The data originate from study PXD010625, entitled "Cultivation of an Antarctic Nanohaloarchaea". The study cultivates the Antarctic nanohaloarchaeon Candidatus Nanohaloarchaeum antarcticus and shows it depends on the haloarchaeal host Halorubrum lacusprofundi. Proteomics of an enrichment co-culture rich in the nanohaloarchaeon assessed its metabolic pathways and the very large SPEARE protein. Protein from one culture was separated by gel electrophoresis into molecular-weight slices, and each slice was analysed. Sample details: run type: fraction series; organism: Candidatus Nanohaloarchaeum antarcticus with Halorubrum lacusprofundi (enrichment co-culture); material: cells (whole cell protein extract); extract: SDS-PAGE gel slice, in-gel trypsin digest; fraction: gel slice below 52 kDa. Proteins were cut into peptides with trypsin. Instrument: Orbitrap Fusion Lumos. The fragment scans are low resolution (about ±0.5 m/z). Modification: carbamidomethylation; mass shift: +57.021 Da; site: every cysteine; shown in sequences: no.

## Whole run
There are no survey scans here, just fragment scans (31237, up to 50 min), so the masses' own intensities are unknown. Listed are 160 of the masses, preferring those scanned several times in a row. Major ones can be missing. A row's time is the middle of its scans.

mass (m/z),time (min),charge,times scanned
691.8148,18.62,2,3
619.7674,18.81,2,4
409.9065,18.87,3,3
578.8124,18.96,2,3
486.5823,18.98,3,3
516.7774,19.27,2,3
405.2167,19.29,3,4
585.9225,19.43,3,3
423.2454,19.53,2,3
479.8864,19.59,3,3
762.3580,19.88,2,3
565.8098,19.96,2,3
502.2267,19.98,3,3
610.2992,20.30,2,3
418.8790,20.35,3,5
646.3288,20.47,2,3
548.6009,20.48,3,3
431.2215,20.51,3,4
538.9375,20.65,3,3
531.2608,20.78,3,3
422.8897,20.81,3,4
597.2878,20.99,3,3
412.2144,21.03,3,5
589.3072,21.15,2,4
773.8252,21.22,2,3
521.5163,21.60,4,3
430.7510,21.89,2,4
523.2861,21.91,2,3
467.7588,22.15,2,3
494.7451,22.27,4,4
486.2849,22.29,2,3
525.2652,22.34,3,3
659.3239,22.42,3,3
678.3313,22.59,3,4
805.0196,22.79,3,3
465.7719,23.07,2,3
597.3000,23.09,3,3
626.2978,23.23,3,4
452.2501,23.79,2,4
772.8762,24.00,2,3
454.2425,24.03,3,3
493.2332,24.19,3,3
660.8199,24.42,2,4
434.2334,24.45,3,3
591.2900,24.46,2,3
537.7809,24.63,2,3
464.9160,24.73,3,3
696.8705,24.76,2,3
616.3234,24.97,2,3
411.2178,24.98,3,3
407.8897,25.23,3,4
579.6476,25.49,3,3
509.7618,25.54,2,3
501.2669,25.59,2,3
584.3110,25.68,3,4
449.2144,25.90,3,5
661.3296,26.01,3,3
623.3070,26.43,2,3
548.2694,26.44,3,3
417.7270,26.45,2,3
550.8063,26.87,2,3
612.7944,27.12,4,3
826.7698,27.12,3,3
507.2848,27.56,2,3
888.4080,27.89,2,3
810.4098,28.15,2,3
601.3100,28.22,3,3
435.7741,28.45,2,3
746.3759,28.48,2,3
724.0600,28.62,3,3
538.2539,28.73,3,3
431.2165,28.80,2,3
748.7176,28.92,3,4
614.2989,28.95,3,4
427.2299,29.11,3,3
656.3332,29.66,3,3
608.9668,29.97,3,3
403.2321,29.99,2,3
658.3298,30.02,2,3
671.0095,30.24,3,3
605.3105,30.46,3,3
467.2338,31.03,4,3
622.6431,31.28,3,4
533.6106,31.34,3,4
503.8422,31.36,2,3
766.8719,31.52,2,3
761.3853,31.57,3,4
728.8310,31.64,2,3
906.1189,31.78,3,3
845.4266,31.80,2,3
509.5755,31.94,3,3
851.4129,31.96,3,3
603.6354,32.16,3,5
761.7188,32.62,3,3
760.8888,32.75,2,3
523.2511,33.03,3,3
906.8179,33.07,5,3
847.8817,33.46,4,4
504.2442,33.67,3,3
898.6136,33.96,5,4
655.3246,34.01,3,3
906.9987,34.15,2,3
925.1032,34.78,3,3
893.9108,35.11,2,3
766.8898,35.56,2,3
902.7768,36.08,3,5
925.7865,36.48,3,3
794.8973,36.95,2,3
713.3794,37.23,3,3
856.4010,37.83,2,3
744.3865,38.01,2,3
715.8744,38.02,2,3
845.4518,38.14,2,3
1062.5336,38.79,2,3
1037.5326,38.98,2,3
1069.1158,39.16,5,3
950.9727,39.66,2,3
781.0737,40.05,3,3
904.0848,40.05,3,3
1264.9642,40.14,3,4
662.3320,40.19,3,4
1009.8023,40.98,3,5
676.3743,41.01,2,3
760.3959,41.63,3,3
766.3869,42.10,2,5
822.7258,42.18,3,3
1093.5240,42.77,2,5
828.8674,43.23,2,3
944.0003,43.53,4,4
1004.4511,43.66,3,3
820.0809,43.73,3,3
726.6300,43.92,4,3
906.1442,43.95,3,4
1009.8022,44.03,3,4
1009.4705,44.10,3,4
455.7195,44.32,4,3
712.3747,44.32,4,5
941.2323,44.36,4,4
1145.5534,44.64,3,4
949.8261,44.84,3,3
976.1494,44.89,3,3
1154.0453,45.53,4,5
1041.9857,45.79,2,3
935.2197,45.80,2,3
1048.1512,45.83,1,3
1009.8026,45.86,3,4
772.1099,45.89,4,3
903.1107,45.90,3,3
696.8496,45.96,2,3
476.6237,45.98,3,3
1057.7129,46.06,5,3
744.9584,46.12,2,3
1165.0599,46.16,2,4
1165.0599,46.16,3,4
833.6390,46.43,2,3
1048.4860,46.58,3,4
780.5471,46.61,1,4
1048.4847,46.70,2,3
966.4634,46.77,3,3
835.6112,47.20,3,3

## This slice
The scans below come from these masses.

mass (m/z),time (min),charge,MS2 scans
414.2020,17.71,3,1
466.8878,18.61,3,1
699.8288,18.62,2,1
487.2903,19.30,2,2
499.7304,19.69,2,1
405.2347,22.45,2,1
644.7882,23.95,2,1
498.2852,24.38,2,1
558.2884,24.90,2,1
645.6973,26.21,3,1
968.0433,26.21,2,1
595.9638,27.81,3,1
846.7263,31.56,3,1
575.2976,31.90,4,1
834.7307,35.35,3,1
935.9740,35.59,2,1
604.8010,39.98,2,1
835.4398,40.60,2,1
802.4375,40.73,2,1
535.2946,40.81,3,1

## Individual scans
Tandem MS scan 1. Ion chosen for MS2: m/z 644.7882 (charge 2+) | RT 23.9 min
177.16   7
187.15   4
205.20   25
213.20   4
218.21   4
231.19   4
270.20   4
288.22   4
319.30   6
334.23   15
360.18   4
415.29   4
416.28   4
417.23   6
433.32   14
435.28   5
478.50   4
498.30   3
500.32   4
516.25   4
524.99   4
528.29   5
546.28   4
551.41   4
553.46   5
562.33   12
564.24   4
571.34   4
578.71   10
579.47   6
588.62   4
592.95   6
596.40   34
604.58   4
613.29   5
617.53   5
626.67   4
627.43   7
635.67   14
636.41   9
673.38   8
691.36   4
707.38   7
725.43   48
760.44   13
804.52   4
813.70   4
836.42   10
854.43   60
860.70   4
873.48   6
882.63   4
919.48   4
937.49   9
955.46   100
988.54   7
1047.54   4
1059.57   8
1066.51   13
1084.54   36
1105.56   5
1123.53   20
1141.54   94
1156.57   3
Interpreted peaks: y2 218.21; y3 319.30; y4 433.32; y5 596.40; y6 725.43; y7 854.43; y8 955.46; y9 1084.54; y10 1141.54; y10++ 571.34; b2 205.20; b3 334.23; b4 435.28; b5 564.24; y4-H2O 415.29; y4-NH3 416.28; y6-H2O 707.38; y7-H2O 836.42; y8-H2O 937.49; y9-H2O 1066.51; y10-H2O 1123.53; y10-H2O++ 562.33; b2-H2O 187.15; b4-H2O 417.23; b5-H2O 546.28; a2 177.16; p-H2O++ 635.67
Possible sequences:
1. FGETEEYNTAK (99%)

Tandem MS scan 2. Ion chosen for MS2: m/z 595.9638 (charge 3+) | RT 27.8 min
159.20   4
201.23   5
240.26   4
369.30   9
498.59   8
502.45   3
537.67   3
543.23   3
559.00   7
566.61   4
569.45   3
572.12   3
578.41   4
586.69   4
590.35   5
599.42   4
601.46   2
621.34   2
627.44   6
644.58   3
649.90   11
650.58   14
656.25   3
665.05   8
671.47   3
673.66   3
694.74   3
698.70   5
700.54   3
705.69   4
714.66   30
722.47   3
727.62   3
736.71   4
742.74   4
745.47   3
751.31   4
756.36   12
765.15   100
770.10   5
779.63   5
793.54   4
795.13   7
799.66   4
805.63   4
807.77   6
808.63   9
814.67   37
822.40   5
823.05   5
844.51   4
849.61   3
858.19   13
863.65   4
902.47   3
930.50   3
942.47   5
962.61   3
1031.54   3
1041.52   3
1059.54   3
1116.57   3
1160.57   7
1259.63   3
Interpreted peaks: y3 369.30; y5 627.44; y6 756.36; y7 942.47; y8 1041.52; y9++ 599.42; y10++ 649.90; y11++ 714.66; y12++ 765.15; y13++ 814.67; y14++ 858.19; b7 745.47; b8 844.51; b3-H2O 240.26
Possible sequences:
1. ASVTETRVWEEEPPR (99%)

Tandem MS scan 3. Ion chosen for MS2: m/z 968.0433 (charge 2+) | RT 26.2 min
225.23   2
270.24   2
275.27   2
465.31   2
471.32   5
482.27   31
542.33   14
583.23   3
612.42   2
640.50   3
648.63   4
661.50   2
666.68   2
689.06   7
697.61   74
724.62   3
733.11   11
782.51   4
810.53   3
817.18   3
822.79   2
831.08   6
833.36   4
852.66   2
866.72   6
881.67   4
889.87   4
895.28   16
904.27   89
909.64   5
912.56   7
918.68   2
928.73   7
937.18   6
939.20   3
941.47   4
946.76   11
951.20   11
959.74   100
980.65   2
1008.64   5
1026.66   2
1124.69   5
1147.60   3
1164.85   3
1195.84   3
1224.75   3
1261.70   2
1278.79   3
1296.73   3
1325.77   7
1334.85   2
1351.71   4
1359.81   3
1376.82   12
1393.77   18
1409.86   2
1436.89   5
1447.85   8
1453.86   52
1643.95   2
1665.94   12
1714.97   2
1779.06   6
Interpreted peaks: y3 275.27; y5 471.32; y6 542.33; y10 1026.66; y12 1224.75; y14 1453.86; y16 1665.94; y17 1779.06; b2 270.24; b4 482.27; b7 810.53; b8 909.64; b10 1164.85; b11 1278.79; b12 1393.77; b12++ 697.61; b13++ 733.11; b17++ 895.28; y13-H2O 1334.85; b4-NH3 465.31; b11-NH3 1261.70; b12-NH3 1376.82; b13-NH3 1447.85; b15-NH3 1643.95; b16-NH3 1714.97; a7 782.51; a9 980.65
Possible sequences:
1. RLPDTQVVVRNDAPVAGK (99%)

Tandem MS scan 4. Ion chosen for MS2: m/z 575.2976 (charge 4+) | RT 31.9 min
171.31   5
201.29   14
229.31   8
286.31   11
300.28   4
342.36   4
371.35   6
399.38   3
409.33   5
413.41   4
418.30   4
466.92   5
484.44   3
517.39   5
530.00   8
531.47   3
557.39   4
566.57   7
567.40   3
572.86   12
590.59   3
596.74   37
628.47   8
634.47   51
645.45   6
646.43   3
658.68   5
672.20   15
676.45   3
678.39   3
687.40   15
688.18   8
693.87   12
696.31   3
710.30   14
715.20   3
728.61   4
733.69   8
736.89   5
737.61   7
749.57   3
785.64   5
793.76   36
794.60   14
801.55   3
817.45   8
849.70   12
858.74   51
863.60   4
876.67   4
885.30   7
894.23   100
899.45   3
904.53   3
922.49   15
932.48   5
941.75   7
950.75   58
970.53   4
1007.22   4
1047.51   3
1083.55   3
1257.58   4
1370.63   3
Interpreted peaks: y5 645.45; y7 817.45; y7++ 409.33; y8 932.48; y8++ 466.92; y9 1047.51; y12++ 687.40; y13++ 736.89; y14++ 793.76; y14+++ 530.00; y15++ 858.74; y15+++ 572.86; y16++ 894.23; y16+++ 596.74; y17++ 950.75; y17+++ 634.47; y18++ 1007.22; y19+++ 710.30; y20+++ 733.69; b2 171.31; b3 286.31; y15-H2O++ 849.70
Possible sequences:
1. VADILAENVGRLDDGDDLKNR (99%)

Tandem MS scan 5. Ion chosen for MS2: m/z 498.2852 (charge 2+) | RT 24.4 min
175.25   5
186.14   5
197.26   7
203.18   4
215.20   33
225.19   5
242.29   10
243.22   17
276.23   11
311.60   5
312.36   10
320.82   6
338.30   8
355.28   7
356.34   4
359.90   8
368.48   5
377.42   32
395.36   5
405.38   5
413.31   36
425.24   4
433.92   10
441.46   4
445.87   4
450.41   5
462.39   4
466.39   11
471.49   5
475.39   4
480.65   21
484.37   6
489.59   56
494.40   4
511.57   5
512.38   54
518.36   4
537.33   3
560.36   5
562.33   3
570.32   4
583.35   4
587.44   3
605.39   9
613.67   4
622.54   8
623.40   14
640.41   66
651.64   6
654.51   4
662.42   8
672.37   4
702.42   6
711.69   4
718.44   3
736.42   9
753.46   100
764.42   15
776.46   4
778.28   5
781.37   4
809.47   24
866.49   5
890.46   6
Interpreted peaks: y1 175.25; y2 276.23; y3 413.31; y4 512.38; y5 640.41; y6 753.46; y6++ 377.42; y7 866.49; y7++ 433.92; b2 243.22; b4 484.37; b5 583.35; y3-H2O 395.36; y4-H2O 494.40; y5-NH3 623.40; y6-NH3 736.42; b2-H2O 225.19; b3-H2O 338.30; b4-H2O 466.39; b6-H2O 702.42; a2 215.20; p-H2O++ 489.59
Possible sequences:
1. EILQVHTR (99%)

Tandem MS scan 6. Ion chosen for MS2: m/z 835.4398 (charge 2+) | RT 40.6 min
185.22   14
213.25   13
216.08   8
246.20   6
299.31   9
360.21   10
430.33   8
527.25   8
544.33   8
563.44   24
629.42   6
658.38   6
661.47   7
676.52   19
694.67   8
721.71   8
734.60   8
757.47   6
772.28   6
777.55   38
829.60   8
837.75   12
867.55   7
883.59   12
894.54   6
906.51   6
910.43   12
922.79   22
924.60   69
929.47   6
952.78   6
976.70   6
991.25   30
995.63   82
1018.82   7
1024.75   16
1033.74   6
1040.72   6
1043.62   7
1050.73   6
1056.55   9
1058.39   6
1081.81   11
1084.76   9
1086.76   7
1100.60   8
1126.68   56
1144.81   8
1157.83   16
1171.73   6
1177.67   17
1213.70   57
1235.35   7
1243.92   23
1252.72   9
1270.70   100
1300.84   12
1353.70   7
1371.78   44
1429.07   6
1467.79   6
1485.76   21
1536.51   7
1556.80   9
Interpreted peaks: y2 246.20; y5 563.44; y6 676.52; y7 777.55; y8 924.60; y9 995.63; y10 1126.68; y11 1213.70; y12 1270.70; y13 1371.78; y14 1485.76; y15 1556.80; b2 185.22; b3 299.31; b6 544.33; y8-H2O 906.51; y12-H2O 1252.72; y13-H2O 1353.70; y14-H2O++ 734.60; b6-NH3 527.25; b7-NH3 658.38
Possible sequences:
1. IANTGSMAFTLGFLAR (99%)

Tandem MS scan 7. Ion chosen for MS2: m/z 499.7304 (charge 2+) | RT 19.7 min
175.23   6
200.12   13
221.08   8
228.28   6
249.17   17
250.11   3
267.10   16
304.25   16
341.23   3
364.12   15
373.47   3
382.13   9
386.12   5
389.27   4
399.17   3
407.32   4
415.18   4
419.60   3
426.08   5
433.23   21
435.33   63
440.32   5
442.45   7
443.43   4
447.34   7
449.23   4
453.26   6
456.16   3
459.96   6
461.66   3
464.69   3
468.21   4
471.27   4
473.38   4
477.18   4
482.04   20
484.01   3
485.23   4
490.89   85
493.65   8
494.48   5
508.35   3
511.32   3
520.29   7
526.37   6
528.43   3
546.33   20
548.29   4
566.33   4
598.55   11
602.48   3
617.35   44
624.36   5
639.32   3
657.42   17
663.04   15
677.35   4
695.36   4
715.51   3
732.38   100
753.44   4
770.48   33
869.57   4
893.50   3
Interpreted peaks: y1 175.23; y2 304.25; y3 433.23; y4 546.33; y5 617.35; y6 732.38; y7++ 435.33; b2 267.10; b3 382.13; b4 453.26; b5 566.33; b6 695.36; y3-H2O 415.18; b2-H2O 249.17; b3-H2O 364.12; b5-H2O 548.29; b6-H2O 677.35; p-H2O++ 490.89
Possible sequences:
1. EHDAIEER (99%)

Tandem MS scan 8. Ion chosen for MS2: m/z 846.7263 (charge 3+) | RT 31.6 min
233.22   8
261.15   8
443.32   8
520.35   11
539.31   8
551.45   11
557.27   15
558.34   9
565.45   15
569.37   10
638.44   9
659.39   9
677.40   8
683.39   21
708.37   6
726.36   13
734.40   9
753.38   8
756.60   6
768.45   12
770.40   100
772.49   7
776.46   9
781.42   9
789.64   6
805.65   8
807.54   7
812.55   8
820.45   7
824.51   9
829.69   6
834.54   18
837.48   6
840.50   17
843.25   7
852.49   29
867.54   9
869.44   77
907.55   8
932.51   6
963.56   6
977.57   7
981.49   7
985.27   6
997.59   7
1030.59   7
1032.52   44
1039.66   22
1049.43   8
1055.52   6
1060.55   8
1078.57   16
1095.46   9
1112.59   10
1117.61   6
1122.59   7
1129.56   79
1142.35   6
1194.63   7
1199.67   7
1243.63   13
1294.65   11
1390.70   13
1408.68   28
Interpreted peaks: y4 520.35; y5 683.39; y6 770.40; y7 869.44; y8 1032.52; y9 1129.56; y9++ 565.45; y10 1243.63; y17++ 985.27; y20++ 1112.59; b6 569.37; b8 781.42; b9 852.49; b11 1078.57; b13 1294.65; b14 1408.68; b6-H2O 551.45; b11-H2O 1060.55; b14-H2O 1390.70; a7 638.44; a9 824.51; y14-H2O++ or b9-H2O 834.54; p-H2O+++ 840.50
Possible sequences:
1. LTVGPTPDAPETDNPYVSYNCAR selected as M+1 (99%)

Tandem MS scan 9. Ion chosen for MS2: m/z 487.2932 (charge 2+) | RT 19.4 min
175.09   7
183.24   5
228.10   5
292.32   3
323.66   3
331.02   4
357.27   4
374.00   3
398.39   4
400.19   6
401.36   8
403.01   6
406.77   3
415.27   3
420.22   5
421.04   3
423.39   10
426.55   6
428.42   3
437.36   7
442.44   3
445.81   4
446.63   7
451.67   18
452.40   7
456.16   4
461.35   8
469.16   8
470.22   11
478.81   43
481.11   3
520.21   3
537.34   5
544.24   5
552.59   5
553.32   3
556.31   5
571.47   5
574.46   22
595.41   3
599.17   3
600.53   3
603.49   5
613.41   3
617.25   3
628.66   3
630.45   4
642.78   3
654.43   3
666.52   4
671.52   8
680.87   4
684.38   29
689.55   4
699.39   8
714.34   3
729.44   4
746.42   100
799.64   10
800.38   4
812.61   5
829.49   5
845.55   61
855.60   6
Interpreted peaks: y1 175.09; y4 461.35; y5 574.46; y6 689.55; y7 746.42; y8 845.55; y8++ 423.39; b2 228.10; b4 400.19; b7 671.52; b8 799.64; y7-NH3 729.44; b7-NH3 654.43
Possible sequences:
1. KVGDIASKR (98%)

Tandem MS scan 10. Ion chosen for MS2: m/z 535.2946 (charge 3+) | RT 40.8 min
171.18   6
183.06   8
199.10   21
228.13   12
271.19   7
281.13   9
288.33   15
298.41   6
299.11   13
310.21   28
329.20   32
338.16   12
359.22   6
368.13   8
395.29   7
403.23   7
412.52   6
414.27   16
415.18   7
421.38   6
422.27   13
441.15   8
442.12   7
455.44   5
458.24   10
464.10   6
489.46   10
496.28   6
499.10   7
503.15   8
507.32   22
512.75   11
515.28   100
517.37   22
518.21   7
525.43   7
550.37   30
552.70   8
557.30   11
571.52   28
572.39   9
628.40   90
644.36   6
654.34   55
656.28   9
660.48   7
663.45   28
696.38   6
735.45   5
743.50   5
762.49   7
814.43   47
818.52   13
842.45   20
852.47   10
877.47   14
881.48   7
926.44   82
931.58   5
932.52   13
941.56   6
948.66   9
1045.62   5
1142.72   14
Interpreted peaks: y2 288.33; y3 403.23; y4 550.37; y5 663.45; y6 762.49; y7 877.47; y8 948.66; b2 199.10; b5 557.30; b6 656.28; b8 842.45; b9 941.56; y2-NH3 271.19; y8-NH3 931.58; y9-H2O++ 515.28; a2 171.18; a6 628.40
Possible sequences:
1. VVTEQVADVIFDLR (99%)

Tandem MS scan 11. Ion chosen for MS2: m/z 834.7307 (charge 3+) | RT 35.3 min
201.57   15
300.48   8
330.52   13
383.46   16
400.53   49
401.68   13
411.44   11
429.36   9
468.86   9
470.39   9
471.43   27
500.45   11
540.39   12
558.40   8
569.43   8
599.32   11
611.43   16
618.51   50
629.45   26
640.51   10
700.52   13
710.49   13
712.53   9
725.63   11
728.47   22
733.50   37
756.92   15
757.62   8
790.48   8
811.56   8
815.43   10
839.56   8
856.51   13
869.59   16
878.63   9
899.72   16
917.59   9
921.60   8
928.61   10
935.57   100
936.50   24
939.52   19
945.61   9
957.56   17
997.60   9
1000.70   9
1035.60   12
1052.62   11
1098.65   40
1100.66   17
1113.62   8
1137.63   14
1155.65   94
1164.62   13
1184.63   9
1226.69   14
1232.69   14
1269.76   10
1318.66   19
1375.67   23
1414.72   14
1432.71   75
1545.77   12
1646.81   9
Interpreted peaks: y3 400.53; y4 471.43; y5 618.51; y6 733.50; y8 935.57; y9 1098.65; y10 1155.65; y11 1318.66; y12 1375.67; y13 1432.71; y14 1545.77; y15 1646.81; b4 429.36; b5 558.40; b6 629.45; b7 728.47; b8 856.51; b9 957.56; b12 1184.63; b21++ 1100.66; b22++ 1164.62; y8-H2O 917.59; y10-H2O++ 569.43; y13-H2O 1414.72; y17-H2O++ 928.61; b5-H2O 540.39; b6-H2O 611.43; b7-H2O 710.49; b8-NH3 839.56; b9-H2O 939.52; y21++ or y10-H2O 1137.63; y3 isotope 401.68; y8 isotope 936.50
Possible sequences:
1. EVAEEAVQTLGGYGYTTDFAPQR (99%)

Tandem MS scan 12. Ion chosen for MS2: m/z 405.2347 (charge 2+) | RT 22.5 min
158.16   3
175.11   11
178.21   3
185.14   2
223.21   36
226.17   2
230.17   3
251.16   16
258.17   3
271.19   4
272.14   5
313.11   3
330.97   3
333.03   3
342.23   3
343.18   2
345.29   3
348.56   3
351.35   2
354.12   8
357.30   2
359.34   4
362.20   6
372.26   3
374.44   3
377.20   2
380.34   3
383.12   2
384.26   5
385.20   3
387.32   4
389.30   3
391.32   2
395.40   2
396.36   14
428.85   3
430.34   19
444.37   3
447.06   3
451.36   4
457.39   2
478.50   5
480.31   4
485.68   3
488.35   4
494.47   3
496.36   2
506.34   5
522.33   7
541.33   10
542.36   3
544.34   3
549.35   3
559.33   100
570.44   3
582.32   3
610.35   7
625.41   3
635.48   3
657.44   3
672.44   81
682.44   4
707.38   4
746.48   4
Interpreted peaks: y1 175.11; y3 359.34; y4 488.35; y5 559.33; y6 672.44; b2 251.16; b4 451.36; b6 635.48; y1-NH3 158.16; y3-NH3 342.23; y5-H2O 541.33; a2 223.21; p-H2O++ 396.36
Possible sequences:
1. HLAELAR (80%)

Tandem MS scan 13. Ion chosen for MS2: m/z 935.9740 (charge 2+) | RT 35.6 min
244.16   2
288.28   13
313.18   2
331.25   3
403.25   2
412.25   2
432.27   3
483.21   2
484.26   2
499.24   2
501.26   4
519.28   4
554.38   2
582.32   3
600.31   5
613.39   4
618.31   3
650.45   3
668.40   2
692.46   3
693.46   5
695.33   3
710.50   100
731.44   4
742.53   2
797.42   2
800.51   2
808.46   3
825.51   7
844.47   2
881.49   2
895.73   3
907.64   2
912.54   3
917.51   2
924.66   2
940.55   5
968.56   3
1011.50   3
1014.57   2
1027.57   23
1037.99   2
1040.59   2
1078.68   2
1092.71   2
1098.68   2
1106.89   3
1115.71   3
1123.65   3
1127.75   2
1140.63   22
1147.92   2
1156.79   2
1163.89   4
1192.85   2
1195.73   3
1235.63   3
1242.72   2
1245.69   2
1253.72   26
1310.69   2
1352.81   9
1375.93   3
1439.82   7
Interpreted peaks: y2 288.28; y3 403.25; y5 613.39; y6 710.50; y7 825.51; y8 940.55; y9 1027.57; y10 1140.63; y11 1253.72; y12 1352.81; y13 1439.82; b4 432.27; b5 519.28; b6 618.31; b7 731.44; b8 844.47; y6-H2O 692.46; y6-NH3 693.46; y7-NH3 808.46; y10-NH3 1123.65; y11-H2O 1235.63; b5-H2O 501.26; b6-H2O 600.31
Possible sequences:
1. TSDQSVLLSDDPPLDLR (99%)

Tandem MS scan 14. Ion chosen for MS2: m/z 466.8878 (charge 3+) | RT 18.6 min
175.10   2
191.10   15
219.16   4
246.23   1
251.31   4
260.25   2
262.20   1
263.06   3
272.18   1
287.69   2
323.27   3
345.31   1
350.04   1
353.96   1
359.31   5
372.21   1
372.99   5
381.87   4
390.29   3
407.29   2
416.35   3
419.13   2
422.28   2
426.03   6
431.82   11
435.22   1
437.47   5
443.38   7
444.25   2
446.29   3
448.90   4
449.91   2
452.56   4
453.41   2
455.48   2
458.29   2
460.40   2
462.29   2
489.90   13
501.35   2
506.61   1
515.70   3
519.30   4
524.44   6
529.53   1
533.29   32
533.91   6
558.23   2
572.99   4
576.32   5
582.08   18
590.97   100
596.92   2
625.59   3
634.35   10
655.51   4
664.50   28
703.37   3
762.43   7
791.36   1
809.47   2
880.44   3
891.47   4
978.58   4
Interpreted peaks: y1 175.10; y3 390.29; y4 519.30; y5 634.35; y6 762.43; y6++ 381.87; y7 891.47; y7++ 446.29; y8 978.58; y8++ 489.90; y9++ 533.29; y10++ 590.97; y11++ 664.50; b2 219.16; b8 880.44; y10-H2O++ 582.08; b8-H2O++ 431.82; a2 191.10
Possible sequences:
1. AFDSSEKDEKSR (99%)

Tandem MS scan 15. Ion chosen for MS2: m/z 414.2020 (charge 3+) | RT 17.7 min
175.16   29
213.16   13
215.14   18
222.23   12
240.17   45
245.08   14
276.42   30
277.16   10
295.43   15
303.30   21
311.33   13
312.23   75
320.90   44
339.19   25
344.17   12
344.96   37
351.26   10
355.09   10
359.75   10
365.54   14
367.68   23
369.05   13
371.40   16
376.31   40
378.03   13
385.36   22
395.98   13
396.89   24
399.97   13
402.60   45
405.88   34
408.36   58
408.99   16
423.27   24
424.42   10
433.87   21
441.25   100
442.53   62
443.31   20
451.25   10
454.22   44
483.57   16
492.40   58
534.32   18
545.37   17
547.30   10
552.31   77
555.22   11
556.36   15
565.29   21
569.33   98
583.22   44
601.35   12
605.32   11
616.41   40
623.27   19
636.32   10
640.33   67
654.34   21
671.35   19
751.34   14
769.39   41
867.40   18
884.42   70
Interpreted peaks: y1 175.16; y2 312.23; y3 441.25; y4 569.33; y5 640.33; y5++ 320.90; y6 769.39; y6++ 385.36; y7 884.42; y7++ 442.53; y8++ 492.40; y9++ 556.36; b5 601.35; y3-H2O 423.27; y7-NH3 867.40; b2-H2O 240.17; b3-H2O 339.19; b4-H2O 454.22; b6-H2O 654.34; p-H2O+++ 408.36
Possible sequences:
1. EKVDEAQEHR (99%)

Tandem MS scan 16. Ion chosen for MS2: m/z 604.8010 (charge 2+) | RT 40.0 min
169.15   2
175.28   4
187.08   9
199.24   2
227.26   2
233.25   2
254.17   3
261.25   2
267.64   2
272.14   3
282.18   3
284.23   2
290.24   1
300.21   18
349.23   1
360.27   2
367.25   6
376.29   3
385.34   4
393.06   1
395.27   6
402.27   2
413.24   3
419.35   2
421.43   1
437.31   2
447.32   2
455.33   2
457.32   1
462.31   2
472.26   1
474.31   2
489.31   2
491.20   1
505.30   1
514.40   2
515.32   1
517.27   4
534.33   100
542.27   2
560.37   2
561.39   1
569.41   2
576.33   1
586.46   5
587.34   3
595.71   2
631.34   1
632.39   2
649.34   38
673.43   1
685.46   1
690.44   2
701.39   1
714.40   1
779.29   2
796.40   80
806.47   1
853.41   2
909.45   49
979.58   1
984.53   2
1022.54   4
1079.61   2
Interpreted peaks: y1 175.28; y4 534.33; y5 649.34; y6 796.40; y7 909.45; y8 1022.54; y9 1079.61; b2 187.08; b3 300.21; b4 413.24; b5 560.37; y4-NH3 517.27; y5-NH3 632.39; b3-H2O 282.18; b4-H2O 395.27; a4 385.34
Possible sequences:
1. EGLLFDPFDR (99%)

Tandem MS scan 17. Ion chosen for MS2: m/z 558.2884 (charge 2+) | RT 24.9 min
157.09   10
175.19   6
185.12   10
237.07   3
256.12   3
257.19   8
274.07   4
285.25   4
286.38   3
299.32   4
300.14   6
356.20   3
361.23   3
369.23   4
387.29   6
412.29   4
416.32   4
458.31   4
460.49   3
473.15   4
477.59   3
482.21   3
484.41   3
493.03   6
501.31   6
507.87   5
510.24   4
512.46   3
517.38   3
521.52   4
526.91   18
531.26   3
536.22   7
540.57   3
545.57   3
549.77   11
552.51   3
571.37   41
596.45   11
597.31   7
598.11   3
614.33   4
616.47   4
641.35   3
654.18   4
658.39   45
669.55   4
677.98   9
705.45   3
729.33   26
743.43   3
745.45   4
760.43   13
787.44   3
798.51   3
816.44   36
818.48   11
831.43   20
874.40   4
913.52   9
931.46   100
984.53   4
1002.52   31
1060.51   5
Interpreted peaks: y1 175.19; y3 361.23; y5 571.37; y6 658.39; y7 729.33; y8 816.44; y9 931.46; y10 1002.52; b2 185.12; b3 300.14; b4 387.29; b5 458.31; y6-NH3 641.35; y10-H2O 984.53; b4-H2O 369.23; a7 614.33; y1-H2O or a2 157.09; a10 or y9-H2O 913.52
Possible sequences:
1. LADSASPIADR (99%)

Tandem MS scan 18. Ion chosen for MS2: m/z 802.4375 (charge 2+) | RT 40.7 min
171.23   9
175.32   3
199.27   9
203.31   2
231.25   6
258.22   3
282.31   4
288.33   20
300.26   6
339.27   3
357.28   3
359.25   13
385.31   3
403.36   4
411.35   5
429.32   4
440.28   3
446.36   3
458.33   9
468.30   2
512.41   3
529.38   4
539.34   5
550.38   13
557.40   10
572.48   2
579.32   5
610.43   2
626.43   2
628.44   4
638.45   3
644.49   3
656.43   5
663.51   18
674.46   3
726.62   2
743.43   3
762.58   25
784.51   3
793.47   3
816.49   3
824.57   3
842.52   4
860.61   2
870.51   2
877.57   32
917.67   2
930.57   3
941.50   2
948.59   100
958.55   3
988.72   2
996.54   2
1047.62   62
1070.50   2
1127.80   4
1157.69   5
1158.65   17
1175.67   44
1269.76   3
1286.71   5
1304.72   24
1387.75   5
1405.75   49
The same neutral mass as scan 10, in a different charge state and at about the same time. The peaks in common include scan 10's b9, y2, y3, y4, y5, y6, y7 and y8.
Interpreted peaks: y1 175.32; y2 288.33; y3 403.36; y4 550.38; y5 663.51; y6 762.58; y7 877.57; y8 948.59; y9 1047.62; y10 1175.67; y11 1304.72; y12 1405.75; b2 199.27; b3 300.26; b4 429.32; b5 557.40; b6 656.43; b8 842.52; b9 941.50; y3-H2O 385.31; y7-NH3 860.61; y8-H2O 930.57; y10-H2O 1157.69; y10-NH3 1158.65; y11-H2O 1286.71; y12-H2O 1387.75; b3-H2O 282.31; b4-H2O 411.35; b5-H2O 539.34; b6-H2O 638.45; b8-H2O 824.57; a2 171.23; a5 529.38; a6 628.44; p-H2O++ 793.47
Possible sequences:
1. VVTEQVADVIFDLR (99%)

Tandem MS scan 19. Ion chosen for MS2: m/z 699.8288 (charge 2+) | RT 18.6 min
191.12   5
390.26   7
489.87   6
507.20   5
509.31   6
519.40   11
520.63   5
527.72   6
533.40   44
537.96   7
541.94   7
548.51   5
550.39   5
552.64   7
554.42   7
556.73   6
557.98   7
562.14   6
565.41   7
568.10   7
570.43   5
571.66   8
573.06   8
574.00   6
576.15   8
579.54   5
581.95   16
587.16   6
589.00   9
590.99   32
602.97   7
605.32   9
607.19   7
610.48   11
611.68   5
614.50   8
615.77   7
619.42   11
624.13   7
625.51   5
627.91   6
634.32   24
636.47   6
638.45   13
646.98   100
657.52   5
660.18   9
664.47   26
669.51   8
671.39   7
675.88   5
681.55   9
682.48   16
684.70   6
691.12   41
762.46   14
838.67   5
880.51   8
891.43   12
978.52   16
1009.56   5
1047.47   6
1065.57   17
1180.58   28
Same neutral mass as scan 14, in a different charge state and at about the same time. Shared peaks include scan 14's y5, y6, y7, y8, y8++, y9++, y10++ and y11++.
Interpreted peaks: y3 390.26; y4 519.40; y5 634.32; y6 762.46; y7 891.43; y8 978.52; y8++ 489.87; y9 1065.57; y9++ 533.40; y10 1180.58; y10++ 590.99; y11++ 664.47; b8 880.51; b9 1009.56; y9-H2O 1047.47; y10-H2O++ 581.95; b6-H2O 619.42; a2 191.12; p-H2O++ 691.12
Possible sequences:
1. AFDSSEKDEKSR (99%)

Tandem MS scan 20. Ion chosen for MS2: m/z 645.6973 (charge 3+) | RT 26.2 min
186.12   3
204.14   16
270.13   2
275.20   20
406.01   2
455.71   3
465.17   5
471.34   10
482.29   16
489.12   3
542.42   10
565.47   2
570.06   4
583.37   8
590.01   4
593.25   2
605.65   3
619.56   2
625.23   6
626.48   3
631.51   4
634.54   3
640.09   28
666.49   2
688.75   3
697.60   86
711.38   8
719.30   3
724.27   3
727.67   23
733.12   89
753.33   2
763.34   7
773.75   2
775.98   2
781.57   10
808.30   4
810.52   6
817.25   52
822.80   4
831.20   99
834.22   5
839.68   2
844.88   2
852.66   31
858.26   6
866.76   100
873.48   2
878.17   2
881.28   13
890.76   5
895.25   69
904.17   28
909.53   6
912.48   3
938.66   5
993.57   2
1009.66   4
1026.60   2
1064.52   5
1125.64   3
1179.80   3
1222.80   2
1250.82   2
The same neutral mass as scan 3, at another charge and at about the same time. Shared peaks include that scan's b8, b12++, b13++, b17++, y3, y5, y6 and y10.
Interpreted peaks: y2 204.14; y3 275.20; y5 471.34; y6 542.42; y10 1026.60; y11 1125.64; y14++ 727.67; b2 270.13; b4 482.29; b5 583.37; b6 711.38; b7 810.52; b8 909.53; b12++ 697.60; b13++ 733.12; b14++ 781.57; b15++ 831.20; b16++ 866.76; b17++ 895.25; y2-H2O 186.12; y8-H2O 753.33; y15-H2O++ 775.98; y17-H2O++ 881.28
Possible sequences:
1. RLPDTQVVVRNDAPVAGK (99%)

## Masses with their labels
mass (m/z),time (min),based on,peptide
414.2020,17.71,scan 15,EKVDEAQEHR
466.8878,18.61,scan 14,AFDSSEKDEKSR
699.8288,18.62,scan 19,AFDSSEKDEKSR
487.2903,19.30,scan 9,KVGDIASKR
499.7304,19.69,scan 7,EHDAIEER
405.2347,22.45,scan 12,HLAELAR (uncertain)
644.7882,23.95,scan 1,FGETEEYNTAK
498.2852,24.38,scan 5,EILQVHTR
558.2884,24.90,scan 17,LADSASPIADR
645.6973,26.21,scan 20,RLPDTQVVVRNDAPVAGK
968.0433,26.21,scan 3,RLPDTQVVVRNDAPVAGK
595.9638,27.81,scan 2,ASVTETRVWEEEPPR
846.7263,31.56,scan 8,LTVGPTPDAPETDNPYVSYNCAR selected as M+1
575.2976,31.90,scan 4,VADILAENVGRLDDGDDLKNR
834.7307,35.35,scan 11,EVAEEAVQTLGGYGYTTDFAPQR
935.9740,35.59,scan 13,TSDQSVLLSDDPPLDLR
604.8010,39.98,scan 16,EGLLFDPFDR
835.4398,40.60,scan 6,IANTGSMAFTLGFLAR
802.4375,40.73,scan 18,VVTEQVADVIFDLR
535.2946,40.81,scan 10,VVTEQVADVIFDLR